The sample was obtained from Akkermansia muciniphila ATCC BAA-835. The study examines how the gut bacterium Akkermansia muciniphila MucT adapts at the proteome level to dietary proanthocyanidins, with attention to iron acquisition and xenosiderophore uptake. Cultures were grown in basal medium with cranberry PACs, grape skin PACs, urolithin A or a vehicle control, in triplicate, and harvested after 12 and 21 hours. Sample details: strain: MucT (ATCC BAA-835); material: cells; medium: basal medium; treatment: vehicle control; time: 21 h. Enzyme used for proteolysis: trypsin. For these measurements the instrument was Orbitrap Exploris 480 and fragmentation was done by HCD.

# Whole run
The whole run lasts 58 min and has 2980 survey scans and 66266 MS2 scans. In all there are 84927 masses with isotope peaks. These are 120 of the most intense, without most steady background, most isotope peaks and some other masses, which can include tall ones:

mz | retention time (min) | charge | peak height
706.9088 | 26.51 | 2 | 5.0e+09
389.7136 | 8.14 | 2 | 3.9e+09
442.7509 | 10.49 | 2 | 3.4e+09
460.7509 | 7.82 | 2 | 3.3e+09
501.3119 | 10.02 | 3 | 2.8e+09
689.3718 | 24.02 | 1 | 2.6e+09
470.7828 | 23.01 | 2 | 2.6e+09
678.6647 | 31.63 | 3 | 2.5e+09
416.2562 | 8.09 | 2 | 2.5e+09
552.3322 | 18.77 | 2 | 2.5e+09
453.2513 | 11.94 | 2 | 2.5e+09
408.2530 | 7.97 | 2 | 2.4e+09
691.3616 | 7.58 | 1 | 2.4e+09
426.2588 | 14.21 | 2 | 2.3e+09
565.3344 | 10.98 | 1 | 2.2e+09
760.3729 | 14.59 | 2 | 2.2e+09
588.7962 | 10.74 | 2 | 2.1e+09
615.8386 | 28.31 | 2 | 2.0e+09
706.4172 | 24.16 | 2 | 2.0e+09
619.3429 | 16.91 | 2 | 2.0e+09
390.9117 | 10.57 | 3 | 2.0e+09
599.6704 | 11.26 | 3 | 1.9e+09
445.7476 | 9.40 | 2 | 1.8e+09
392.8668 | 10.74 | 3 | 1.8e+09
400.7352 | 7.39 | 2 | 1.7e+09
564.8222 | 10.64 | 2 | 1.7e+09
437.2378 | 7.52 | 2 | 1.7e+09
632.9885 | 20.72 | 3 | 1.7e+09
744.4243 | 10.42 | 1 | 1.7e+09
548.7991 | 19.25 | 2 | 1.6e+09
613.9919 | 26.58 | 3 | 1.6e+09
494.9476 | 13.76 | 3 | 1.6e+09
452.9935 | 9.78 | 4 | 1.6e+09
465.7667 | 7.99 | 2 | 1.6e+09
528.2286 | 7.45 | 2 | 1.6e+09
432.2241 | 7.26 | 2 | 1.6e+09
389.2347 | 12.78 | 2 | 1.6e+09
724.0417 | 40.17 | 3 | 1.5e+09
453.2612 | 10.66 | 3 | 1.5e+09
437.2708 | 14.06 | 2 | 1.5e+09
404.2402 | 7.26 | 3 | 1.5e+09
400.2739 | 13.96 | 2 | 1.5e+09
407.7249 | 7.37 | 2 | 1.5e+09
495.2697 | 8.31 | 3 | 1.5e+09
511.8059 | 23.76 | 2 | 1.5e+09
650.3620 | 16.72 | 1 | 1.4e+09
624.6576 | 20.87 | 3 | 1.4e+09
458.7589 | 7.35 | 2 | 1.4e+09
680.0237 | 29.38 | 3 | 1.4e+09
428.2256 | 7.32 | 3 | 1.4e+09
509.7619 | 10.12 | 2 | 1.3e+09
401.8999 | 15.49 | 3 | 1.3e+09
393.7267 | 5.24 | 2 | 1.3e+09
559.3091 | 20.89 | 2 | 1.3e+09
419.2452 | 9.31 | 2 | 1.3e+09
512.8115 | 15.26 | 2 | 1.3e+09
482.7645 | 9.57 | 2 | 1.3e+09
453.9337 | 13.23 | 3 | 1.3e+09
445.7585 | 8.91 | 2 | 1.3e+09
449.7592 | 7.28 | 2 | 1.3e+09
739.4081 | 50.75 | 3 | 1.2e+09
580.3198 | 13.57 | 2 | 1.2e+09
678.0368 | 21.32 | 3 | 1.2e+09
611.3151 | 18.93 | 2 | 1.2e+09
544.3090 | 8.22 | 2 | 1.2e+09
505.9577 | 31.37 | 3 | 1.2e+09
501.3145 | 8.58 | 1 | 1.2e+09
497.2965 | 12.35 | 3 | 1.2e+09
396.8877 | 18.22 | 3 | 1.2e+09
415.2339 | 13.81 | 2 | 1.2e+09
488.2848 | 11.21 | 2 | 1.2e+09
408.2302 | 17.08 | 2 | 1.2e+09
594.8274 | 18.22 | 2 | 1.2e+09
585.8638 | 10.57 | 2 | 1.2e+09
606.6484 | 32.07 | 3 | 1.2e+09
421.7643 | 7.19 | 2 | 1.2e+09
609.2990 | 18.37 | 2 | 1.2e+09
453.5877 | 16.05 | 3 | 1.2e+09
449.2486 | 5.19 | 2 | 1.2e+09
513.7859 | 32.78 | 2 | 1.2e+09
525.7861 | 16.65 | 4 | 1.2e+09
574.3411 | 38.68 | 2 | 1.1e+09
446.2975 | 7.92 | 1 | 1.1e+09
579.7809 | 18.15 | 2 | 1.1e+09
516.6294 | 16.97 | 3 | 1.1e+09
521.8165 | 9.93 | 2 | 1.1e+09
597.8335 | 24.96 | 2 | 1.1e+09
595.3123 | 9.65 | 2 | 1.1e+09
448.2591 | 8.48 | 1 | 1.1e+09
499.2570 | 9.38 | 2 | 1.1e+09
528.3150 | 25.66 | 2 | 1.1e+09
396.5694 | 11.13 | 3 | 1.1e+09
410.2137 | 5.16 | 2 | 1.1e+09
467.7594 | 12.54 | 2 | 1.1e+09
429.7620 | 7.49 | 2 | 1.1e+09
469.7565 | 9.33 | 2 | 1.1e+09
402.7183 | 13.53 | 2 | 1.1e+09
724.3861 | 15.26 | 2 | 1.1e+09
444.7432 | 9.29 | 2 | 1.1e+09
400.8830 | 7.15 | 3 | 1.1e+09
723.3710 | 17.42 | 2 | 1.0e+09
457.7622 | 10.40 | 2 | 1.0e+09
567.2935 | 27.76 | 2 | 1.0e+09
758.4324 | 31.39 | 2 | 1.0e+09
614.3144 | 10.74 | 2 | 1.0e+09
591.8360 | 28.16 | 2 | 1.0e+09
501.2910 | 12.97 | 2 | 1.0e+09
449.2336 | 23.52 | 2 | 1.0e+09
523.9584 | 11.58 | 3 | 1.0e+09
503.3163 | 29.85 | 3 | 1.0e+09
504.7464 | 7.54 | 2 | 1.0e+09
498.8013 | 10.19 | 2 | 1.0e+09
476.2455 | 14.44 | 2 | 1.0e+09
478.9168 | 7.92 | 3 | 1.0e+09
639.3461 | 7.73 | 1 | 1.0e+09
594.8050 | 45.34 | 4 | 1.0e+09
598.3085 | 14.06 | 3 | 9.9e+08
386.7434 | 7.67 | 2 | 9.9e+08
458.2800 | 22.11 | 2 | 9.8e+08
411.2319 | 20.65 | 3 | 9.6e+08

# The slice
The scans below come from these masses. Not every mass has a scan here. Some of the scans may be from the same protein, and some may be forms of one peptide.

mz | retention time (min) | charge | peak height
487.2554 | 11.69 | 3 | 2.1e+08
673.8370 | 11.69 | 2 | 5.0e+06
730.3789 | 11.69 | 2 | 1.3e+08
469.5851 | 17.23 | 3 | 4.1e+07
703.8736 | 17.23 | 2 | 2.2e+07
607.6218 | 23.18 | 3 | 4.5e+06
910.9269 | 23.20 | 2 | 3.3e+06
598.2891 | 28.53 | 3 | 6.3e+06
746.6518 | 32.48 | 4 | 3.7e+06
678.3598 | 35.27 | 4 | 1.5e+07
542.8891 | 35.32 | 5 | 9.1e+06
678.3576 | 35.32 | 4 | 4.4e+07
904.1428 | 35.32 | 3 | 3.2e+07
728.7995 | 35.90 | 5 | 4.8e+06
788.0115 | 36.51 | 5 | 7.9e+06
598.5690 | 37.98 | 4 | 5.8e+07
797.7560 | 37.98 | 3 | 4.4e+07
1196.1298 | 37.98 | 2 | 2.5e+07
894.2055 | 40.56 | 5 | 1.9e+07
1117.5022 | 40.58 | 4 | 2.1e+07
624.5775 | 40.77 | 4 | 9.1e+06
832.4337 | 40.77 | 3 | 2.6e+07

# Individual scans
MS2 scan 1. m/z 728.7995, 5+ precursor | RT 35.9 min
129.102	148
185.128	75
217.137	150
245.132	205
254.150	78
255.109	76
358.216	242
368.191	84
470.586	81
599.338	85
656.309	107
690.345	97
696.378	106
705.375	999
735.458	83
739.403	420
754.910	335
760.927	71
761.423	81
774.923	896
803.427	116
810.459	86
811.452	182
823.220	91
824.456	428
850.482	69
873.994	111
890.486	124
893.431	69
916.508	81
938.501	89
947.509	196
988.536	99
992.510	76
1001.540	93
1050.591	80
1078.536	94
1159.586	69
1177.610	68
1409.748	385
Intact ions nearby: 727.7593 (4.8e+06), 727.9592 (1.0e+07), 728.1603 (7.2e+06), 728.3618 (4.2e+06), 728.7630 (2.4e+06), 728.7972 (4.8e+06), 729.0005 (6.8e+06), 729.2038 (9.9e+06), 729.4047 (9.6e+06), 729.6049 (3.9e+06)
Top candidate: MLLIGKPAPHFSANAVVNGTIVPDFSLDQFKGKK
Probability: 90%
Ions assigned: 129.10 y1-H2O+, 217.14 a2+, 245.13 b2+, 358.22 b3+, 470.59 y12+++, 599.34 y10++, 705.38 y12++, 735.46 y6+, 739.40 b14++, 754.91 y13++, 774.92 b15++, 811.45 y14++, 824.46 b16++, 850.48 y7+, 873.99 b17++, 890.49 y16++, 938.50 y17-H2O++, 947.51 y17++, 988.54 y18-NH3++, 1001.54 b20-NH3++, 1050.59 y9+, 1409.75 y12+

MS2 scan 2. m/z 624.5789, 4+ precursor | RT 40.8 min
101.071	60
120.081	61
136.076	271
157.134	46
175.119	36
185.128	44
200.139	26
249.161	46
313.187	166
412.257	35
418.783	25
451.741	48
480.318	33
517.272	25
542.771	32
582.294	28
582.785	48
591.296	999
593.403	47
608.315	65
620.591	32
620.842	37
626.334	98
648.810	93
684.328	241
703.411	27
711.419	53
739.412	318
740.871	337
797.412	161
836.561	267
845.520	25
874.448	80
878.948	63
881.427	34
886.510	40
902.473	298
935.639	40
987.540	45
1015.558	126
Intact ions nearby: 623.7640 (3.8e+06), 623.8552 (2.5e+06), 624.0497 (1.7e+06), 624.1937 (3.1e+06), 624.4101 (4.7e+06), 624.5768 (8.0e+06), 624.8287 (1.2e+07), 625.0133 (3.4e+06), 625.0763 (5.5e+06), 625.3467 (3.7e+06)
Top candidate: DGRPVTLYILADPWGSPYRYR
Probability: 90%
Ions assigned: 136.08 Imm-Y, 157.13 int LA-CO, 175.12 y1+, 185.13 int LA, 451.74 b8++, 542.77 y8++, 582.29 y9-H2O++, 582.79 y9-NH3++, 591.30 y9++, 608.32 b6-H2O+, 648.81 y10++, 684.33 y11++, 711.42 a7+, 739.41 b7+, 740.87 y12++, 797.41 y13++, 878.95 y14++, 881.43 y7-NH3+, 902.47 b8+, 1015.56 b9+

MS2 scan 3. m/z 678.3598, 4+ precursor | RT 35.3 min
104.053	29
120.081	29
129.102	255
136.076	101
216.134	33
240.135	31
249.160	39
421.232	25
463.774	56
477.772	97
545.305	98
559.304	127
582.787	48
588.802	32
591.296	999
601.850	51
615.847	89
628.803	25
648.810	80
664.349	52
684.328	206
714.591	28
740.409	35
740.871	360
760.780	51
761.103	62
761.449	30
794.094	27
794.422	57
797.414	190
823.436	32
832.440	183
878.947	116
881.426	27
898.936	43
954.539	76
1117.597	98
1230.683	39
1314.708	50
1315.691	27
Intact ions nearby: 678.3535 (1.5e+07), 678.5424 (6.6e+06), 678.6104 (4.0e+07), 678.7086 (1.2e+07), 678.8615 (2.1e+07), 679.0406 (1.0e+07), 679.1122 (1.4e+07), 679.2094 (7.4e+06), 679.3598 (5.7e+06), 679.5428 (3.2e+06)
Against scan 2, this peptide measures about 215.12 Da heavier. Recurring here: scan 2's y9++, y10++, y11++, y12++, y13++ and y14++. Moved by the same mass, divided by the ion's charge: that scan's b7+ to 954.54 (b9+ here), b8+ to 1117.60 (b10+ here), b8++ to 559.30 (b10++ here), b9+ to 1230.68 (b11+ here).
Top candidate: SKDGRPVTLYILADPWGSPYRYR
Probability: 90%
Ions assigned: 136.08 Imm-Y, 216.13 b2+, 421.23 b8++, 477.77 b9++, 559.30 b10++, 582.79 y9-NH3++, 591.30 y9++, 615.85 b11++, 648.81 y10++, 684.33 y11++, 740.41 b7+, 740.87 y12++, 794.09 y20+++, 794.42 y20+++ M+1, 797.41 y13++, 823.44 b8-H2O+, 832.44 y21+++, 878.95 y14++, 881.43 y7-NH3+, 954.54 b9+, 1117.60 b10+, 1230.68 b11+

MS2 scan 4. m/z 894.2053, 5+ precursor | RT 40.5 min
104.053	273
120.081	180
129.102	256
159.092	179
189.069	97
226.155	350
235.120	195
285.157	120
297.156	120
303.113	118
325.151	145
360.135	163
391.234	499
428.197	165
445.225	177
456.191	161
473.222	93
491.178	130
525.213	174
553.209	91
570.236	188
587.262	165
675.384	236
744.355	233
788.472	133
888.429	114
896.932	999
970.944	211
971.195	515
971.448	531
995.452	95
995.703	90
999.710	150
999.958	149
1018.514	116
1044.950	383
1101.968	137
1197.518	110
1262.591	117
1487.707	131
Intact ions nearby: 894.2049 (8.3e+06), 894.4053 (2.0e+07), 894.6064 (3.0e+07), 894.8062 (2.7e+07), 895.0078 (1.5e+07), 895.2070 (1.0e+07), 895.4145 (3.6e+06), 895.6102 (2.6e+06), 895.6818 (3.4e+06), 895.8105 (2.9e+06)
Top candidate: MGNGLNPDYDFWSFGKDGDSDLKDPHAPENEDDIGNLPKF
Probability: 90%
Ions assigned: 104.05 Imm-M, 120.08 Imm-F, 159.09 Imm-W, 189.07 b2+, 226.16 int PK, 235.12 int PH, 285.16 int NGL, 303.11 b3+, 360.14 b4+, 391.23 y3+, 445.23 a5+, 456.19 b5-NH3+, 473.22 b5+, 491.18 int PDYD, 570.24 b6-NH3+, 587.26 b6+, 675.38 y6+, 744.36 y13++, 788.47 y7+, 896.93 y16++, 1018.51 y9+, 1487.71 y13+

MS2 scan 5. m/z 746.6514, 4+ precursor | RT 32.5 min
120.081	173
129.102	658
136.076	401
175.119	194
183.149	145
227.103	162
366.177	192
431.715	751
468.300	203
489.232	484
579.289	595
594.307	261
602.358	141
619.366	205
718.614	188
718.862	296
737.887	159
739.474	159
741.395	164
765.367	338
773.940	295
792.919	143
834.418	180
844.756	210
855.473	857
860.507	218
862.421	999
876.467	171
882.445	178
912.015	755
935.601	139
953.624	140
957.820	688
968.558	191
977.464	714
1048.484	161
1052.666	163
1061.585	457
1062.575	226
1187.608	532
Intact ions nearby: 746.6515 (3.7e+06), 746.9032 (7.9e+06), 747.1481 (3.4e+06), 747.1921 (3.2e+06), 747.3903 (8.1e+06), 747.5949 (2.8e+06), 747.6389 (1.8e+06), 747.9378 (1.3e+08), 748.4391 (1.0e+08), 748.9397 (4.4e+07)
Top candidate: EVHVKSKDGRPVTLYILADPWGSPYR
Probability: 90%
Ions assigned: 136.08 Imm-Y, 175.12 y1+, 366.18 b3+, 431.72 y7++, 489.23 y8++, 579.29 y5+, 765.37 y6+, 773.94 b14++, 855.47 b15++, 862.42 y7+, 912.02 b16++, 968.56 b17++, 1048.48 y9+, 1061.59 b19++, 1187.61 y21-NH3++

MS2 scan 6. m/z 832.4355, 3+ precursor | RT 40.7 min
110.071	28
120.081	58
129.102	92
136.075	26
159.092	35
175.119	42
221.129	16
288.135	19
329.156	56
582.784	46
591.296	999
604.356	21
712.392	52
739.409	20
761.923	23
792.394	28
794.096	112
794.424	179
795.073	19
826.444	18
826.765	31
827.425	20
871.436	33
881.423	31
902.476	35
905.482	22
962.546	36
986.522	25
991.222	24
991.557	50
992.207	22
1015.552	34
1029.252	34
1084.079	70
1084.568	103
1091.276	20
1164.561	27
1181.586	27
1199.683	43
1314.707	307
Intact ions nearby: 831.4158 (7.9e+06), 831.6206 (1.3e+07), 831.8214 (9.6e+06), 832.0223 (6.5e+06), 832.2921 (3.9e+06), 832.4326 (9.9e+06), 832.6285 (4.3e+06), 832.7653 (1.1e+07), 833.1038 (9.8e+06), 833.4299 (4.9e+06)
Same neutral mass as scan 2, in a different charge state and at about the same time. Recurring here: that scan's b7+, b8+, b9+, y1+ and y9++.
Top candidate: DGRPVTLYILADPWGSPYRYR
Probability: 90%
Ions assigned: 136.08 Imm-Y, 159.09 Imm-W, 175.12 y1+, 329.16 b3+, 582.78 y9-NH3++, 591.30 y9++, 739.41 b7+, 794.10 y20+++, 794.42 y20+++ M+1, 826.44 precursor-H2O+++, 826.77 precursor-NH3+++, 871.44 b16++, 881.42 y7-NH3+, 902.48 b8+, 1015.55 b9+, 1084.08 y18++, 1164.56 y9-NH3+, 1181.59 y9+, 1199.68 b11+, 1314.71 b12+

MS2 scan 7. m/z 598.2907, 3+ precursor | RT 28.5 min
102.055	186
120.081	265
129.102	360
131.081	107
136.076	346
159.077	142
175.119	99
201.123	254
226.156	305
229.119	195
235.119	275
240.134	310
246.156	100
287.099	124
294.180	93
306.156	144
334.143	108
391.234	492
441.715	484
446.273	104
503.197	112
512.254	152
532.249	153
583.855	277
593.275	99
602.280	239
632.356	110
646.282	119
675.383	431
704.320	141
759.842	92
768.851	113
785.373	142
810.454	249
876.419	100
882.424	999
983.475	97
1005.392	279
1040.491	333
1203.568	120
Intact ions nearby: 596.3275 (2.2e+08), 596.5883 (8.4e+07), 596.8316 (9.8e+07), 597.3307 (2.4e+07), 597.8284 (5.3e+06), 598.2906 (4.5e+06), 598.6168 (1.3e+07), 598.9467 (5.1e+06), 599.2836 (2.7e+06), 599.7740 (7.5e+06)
Top candidate: PHAPENEDDIGNLPKF
Probability: 99%
Ions assigned: 102.06 Imm-E, 120.08 Imm-F, 235.12 b2+, 294.18 y2+, 306.16 b3+, 391.23 y3+, 503.20 b9++, 532.25 b5+, 675.38 y6+, 1005.39 b9+

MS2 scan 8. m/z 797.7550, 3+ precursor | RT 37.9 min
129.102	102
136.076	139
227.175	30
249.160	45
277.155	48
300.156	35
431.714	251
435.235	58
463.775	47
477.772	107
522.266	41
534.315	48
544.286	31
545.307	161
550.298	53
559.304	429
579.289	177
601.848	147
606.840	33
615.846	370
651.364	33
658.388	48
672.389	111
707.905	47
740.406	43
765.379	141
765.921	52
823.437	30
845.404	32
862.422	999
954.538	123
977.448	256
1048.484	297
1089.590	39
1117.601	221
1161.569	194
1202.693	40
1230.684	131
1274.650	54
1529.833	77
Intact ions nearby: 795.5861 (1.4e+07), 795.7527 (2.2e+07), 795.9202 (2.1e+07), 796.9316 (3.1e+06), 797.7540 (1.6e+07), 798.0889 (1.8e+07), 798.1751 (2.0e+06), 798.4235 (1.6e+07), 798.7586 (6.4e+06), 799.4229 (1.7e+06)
Against scan 3, this peptide measures about 319.17 Da lighter. The peaks in common include that scan's b7+, b9+, b9++, b10+, b10++, b11+ and b11++. Shifted by that mass, divided by the ion's charge: that scan's y9++ to 431.71 (y7++ here).
Top candidate: SKDGRPVTLYILADPWGSPYR
Probability: 99%
Ions assigned: 136.08 Imm-Y, 227.18 int IL, 249.16 int LY-CO, 277.16 int LY, 300.16 int LAD, 431.71 y7++, 435.24 y3+, 477.77 b9++, 522.27 y4+, 544.29 b5+, 550.30 b10-H2O++, 559.30 b10++, 579.29 y5+, 606.84 b11-H2O++, 615.85 b11++, 672.39 b12++, 707.91 b13++, 740.41 b7+, 823.44 b8-H2O+, 862.42 y7+, 954.54 b9+, 977.45 y8+, 1048.48 y9+, 1117.60 b10+, 1161.57 y10+, 1202.69 a11+, 1230.68 b11+, 1274.65 y11+, 1529.83 b14+

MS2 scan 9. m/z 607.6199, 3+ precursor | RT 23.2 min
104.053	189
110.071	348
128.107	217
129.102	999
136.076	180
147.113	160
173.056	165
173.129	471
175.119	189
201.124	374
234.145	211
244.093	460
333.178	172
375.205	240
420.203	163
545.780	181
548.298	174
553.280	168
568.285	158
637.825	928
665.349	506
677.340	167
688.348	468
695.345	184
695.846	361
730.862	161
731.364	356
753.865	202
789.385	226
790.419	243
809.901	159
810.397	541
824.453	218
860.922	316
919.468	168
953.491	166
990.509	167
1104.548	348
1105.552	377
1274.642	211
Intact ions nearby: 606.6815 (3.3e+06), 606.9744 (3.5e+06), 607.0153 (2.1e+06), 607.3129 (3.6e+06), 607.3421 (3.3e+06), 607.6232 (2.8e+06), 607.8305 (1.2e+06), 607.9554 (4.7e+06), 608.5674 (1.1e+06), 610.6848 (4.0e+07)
Top candidate: GDAAMTPSHEGVASYLSK
Probability: 99%
Ions assigned: 104.05 Imm-M, 110.07 Imm-H, 129.10 y1-H2O+, 136.08 Imm-Y, 147.11 y1+, 173.06 b2+, 234.15 y2+, 244.09 b3+, 545.78 y10++, 637.83 y12++, 688.35 y13++, 753.87 y14++, 789.39 y15++, 824.45 y8+, 953.49 y9+, 1274.64 y12+

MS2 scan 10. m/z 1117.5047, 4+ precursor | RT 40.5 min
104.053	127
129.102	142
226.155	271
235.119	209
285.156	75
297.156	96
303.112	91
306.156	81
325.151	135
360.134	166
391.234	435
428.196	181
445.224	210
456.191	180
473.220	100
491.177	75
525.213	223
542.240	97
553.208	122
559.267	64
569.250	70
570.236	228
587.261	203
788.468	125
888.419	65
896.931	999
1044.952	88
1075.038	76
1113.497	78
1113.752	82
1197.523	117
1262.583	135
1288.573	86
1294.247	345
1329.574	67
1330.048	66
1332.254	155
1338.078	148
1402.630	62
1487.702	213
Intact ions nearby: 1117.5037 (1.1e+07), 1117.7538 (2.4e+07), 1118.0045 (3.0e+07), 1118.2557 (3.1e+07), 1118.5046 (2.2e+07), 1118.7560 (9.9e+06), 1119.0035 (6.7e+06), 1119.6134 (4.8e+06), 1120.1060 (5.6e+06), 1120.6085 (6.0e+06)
The same neutral mass as scan 4, in a different charge state and at about the same time. Shared peaks include scan 4's b3+, b4+, b5+, b6+, y3+, y7+, y13+ and y16++.
Top candidate: MGNGLNPDYDFWSFGKDGDSDLKDPHAPENEDDIGNLPKF
Probability: 60%
Ions assigned: 104.05 Imm-M, 226.16 int PK, 235.12 int PH, 285.16 int NGL, 303.11 b3+, 306.16 int PHA, 360.13 b4+, 391.23 y3+, 445.22 a5+, 456.19 b5-NH3+, 473.22 b5+, 491.18 int PDYD, 559.27 a6+, 569.25 b6-H2O+, 570.24 b6-NH3+, 587.26 b6+, 788.47 y7+, 888.42 y16-NH3++, 896.93 y16++, 1075.04 y19++, 1294.25 y34+++, 1332.25 y35+++, 1338.08 b24++, 1487.70 y13+

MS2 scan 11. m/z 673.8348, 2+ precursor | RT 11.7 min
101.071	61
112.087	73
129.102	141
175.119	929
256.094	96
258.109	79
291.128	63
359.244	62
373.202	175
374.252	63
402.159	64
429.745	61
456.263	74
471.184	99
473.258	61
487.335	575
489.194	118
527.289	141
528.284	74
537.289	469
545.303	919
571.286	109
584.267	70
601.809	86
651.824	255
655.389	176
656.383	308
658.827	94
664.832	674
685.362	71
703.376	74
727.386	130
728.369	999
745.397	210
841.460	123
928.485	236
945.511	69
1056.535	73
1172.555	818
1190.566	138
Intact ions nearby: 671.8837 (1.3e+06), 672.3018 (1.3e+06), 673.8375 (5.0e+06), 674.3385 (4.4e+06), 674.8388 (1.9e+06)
Top candidate: GSEQSIPTRTDR
Probability: 99%
Ions assigned: 101.07 Imm-Q, 112.09 Imm-R-NH3, 175.12 y1+, 256.09 b3-H2O+, 258.11 int EQ, 373.20 y6++, 402.16 b4+, 429.75 y7++, 471.18 b5-H2O+, 473.26 y8++, 489.19 b5+, 528.28 y9-H2O++, 537.29 y9++, 571.29 int PTRTD, 584.27 b6-H2O+, 601.81 y10++, 664.83 precursor-H2O++, 727.39 y6-H2O+, 728.37 y6-NH3+, 745.40 y6+, 841.46 y7-NH3+, 928.49 y8-NH3+, 945.51 y8+, 1056.54 y9-NH3+, 1172.56 b11+

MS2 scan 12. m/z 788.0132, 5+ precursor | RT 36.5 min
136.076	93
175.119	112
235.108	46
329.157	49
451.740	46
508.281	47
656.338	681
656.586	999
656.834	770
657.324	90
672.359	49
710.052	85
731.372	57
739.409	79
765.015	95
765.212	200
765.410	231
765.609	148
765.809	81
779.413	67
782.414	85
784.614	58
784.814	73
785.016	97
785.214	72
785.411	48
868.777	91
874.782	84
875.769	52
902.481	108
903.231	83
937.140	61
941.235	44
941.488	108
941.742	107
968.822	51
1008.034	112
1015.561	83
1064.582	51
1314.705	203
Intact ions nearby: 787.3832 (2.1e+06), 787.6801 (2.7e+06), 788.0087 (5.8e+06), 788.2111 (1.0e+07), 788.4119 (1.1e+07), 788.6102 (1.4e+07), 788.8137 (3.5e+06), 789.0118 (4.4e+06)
Compared with scan 2, the neutral mass is about 1440.74 Da heavier. The peaks in common include that scan's b7+, b8+, b8++, b9+ and y1+.
Top candidate: DGRPVTLYILADPWGSPYRYRLGSEQSIPTRTDR
Probability: 60%
Ions assigned: 136.08 Imm-Y, 175.12 y1+, 329.16 b3+, 451.74 b8++, 508.28 b9++, 739.41 b7+, 874.78 y22+++, 902.48 b8+, 1015.56 b9+, 1314.71 b12+

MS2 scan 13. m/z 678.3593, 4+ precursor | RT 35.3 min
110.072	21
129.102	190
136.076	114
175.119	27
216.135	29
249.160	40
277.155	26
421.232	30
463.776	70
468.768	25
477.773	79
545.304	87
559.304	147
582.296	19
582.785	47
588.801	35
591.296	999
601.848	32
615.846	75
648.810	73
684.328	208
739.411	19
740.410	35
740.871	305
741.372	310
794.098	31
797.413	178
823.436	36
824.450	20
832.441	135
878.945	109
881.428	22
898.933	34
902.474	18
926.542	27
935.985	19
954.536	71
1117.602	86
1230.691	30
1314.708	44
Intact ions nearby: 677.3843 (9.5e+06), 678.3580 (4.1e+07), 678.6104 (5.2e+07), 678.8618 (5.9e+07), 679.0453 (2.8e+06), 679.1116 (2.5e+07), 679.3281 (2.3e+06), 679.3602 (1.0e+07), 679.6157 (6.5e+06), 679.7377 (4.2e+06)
The same precursor as scan 3 and at about the same time. Recurring here: scan 3's y9++, y10++, y11++, y12++, y13++, y14++, y20+++ and y21+++.
Top candidate: SKDGRPVTLYILADPWGSPYRYR
Probability: 99%
Ions assigned: 136.08 Imm-Y, 175.12 y1+, 216.14 b2+, 249.16 int LY-CO, 277.16 int LY, 421.23 b8++, 468.77 b9-H2O++, 477.77 b9++, 559.30 b10++, 582.30 y9-H2O++, 582.79 y9-NH3++, 591.30 y9++, 615.85 b11++, 648.81 y10++, 684.33 y11++, 740.41 b7+, 740.87 y12++, 741.37 y12++ M+1, 794.10 y20+++, 797.41 y13++, 823.44 b8-H2O+, 832.44 y21+++, 878.95 y14++, 881.43 y7-NH3+, 926.54 a9+, 954.54 b9+, 1117.60 b10+, 1230.69 b11+

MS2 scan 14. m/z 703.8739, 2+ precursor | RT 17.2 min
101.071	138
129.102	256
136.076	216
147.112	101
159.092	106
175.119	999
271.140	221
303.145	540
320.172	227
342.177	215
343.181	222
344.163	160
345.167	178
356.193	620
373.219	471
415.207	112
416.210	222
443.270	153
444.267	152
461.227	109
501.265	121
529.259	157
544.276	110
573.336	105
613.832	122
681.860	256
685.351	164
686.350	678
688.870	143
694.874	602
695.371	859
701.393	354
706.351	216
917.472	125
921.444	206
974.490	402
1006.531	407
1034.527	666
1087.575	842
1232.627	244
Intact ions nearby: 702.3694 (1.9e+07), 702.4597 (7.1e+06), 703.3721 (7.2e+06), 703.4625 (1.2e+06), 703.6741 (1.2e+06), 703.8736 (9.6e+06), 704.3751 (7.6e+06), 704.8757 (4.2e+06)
Top candidate: YRLGSEQSIPTR
Probability: 99%
Ions assigned: 101.07 Imm-Q, 136.08 Imm-Y, 175.12 y1+, 303.15 b2-NH3+, 320.17 b2+, 345.17 b6-NH3++, 356.19 y3-NH3+, 373.22 y3+, 461.23 b8++, 573.34 y5+, 613.83 y11-NH3++, 694.87 precursor-H2O++, 695.37 precursor-H2O++ M+1, 701.39 y6+, 706.35 b6+, 917.47 y8+, 921.44 b8+, 974.49 y9+, 1006.53 a9+, 1034.53 b9+, 1087.58 y10+, 1232.63 b11+

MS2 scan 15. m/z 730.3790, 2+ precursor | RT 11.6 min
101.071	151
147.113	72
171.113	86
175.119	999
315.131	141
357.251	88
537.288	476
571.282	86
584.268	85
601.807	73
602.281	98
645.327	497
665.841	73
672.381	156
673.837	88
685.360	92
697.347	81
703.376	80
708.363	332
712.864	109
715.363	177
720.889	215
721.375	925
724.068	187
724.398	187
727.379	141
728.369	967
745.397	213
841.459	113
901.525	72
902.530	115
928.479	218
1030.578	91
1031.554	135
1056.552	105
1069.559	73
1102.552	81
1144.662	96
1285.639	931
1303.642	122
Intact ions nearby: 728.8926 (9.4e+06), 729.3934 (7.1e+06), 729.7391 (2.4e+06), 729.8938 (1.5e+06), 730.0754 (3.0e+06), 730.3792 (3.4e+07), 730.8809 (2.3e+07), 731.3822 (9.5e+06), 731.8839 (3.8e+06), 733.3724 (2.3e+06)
Against scan 11, the neutral mass is about 113.09 Da heavier. The two peak together, so the shorter may have broken off the longer in the ion source. The peaks in common include scan 11's y1+, y6+, y9++ and y10++. Moved by the same mass: scan 11's b5+ to 602.28 (b6+ here), b11+ to 1285.64 (b12+ here).
Top candidate: LGSEQSIPTRTDR
Probability: 99%
Ions assigned: 101.07 Imm-Q, 171.11 b2+, 175.12 y1+, 537.29 y9++, 571.28 int PTRTD, 584.27 b6-H2O+, 601.81 y10++, 602.28 b6+, 645.33 y11++, 673.84 y12++, 697.35 b7-H2O+, 715.36 b7+, 721.38 precursor-H2O++, 727.38 y6-H2O+, 728.37 y6-NH3+, 745.40 y6+, 841.46 y7-NH3+, 928.48 y8-NH3+, 1056.55 y9-NH3+, 1069.56 b10+, 1285.64 b12+

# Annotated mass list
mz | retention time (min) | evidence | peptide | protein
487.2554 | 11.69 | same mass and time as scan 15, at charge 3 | LGSEQSIPTRTDR | Prepilin-type N-terminal cleavage/methylation domain-containing protein (B2ULL6)
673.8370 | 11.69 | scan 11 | GSEQSIPTRTDR | Prepilin-type N-terminal cleavage/methylation domain-containing protein (B2ULL6)
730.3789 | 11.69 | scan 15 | LGSEQSIPTRTDR | Prepilin-type N-terminal cleavage/methylation domain-containing protein (B2ULL6)
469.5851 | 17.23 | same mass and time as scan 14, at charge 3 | YRLGSEQSIPTR | Prepilin-type N-terminal cleavage/methylation domain-containing protein (B2ULL6)
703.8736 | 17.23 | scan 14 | YRLGSEQSIPTR | Prepilin-type N-terminal cleavage/methylation domain-containing protein (B2ULL6)
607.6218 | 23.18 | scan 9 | GDAAMTPSHEGVASYLSK | Alkyl hydroperoxide reductase/ Thiol specific antioxidant/ Mal allergen (B2UKM2)
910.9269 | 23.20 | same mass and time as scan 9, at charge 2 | GDAAMTPSHEGVASYLSK | Alkyl hydroperoxide reductase/ Thiol specific antioxidant/ Mal allergen (B2UKM2)
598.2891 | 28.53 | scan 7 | PHAPENEDDIGNLPKF | Prepilin-type N-terminal cleavage/methylation domain-containing protein (B2ULL6)
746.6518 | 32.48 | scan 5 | EVHVKSKDGRPVTLYILADPWGSPYR | Prepilin-type N-terminal cleavage/methylation domain-containing protein (B2ULL6)
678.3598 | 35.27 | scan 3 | SKDGRPVTLYILADPWGSPYRYR | Prepilin-type N-terminal cleavage/methylation domain-containing protein (B2ULL6)
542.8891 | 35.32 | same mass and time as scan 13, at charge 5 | SKDGRPVTLYILADPWGSPYRYR | Prepilin-type N-terminal cleavage/methylation domain-containing protein (B2ULL6)
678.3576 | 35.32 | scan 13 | SKDGRPVTLYILADPWGSPYRYR | Prepilin-type N-terminal cleavage/methylation domain-containing protein (B2ULL6)
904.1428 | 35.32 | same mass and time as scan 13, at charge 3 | SKDGRPVTLYILADPWGSPYRYR | Prepilin-type N-terminal cleavage/methylation domain-containing protein (B2ULL6)
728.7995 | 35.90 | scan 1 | MLLIGKPAPHFSANAVVNGTIVPDFSLDQFKGKK | Alkyl hydroperoxide reductase/ Thiol specific antioxidant/ Mal allergen (B2UKM2)
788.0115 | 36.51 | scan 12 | DGRPVTLYILADPWGSPYRYRLGSEQSIPTRTDR (uncertain) | Prepilin-type N-terminal cleavage/methylation domain-containing protein (B2ULL6), if the peptide is right
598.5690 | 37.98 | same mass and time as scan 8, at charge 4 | SKDGRPVTLYILADPWGSPYR | Prepilin-type N-terminal cleavage/methylation domain-containing protein (B2ULL6)
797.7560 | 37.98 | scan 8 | SKDGRPVTLYILADPWGSPYR | Prepilin-type N-terminal cleavage/methylation domain-containing protein (B2ULL6)
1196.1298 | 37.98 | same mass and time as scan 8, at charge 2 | SKDGRPVTLYILADPWGSPYR | Prepilin-type N-terminal cleavage/methylation domain-containing protein (B2ULL6)
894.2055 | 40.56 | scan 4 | MGNGLNPDYDFWSFGKDGDSDLKDPHAPENEDDIGNLPKF | Prepilin-type N-terminal cleavage/methylation domain-containing protein (B2ULL6)
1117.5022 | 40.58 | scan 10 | MGNGLNPDYDFWSFGKDGDSDLKDPHAPENEDDIGNLPKF (uncertain) | Prepilin-type N-terminal cleavage/methylation domain-containing protein (B2ULL6), if the peptide is right
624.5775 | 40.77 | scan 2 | DGRPVTLYILADPWGSPYRYR | Prepilin-type N-terminal cleavage/methylation domain-containing protein (B2ULL6)
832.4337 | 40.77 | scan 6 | DGRPVTLYILADPWGSPYRYR | Prepilin-type N-terminal cleavage/methylation domain-containing protein (B2ULL6)

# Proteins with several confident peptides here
- Scans 1 and 9: 2 peptides of Alkyl hydroperoxide reductase/ Thiol specific antioxidant/ Mal allergen (Amuc_1321, B2UKM2). These scans cover residues 1-34 and 190-207 of its 207 residues.
- Scans 2, 3, 4, 5, 6, 7, 8, 11, 13, 14 and 15: 9 peptides of Prepilin-type N-terminal cleavage/methylation domain-containing protein (Amuc_1583, B2ULL6). These scans cover residues 137-177 and 183-222 of its 222 residues. Scans 10 and 12 may belong here too.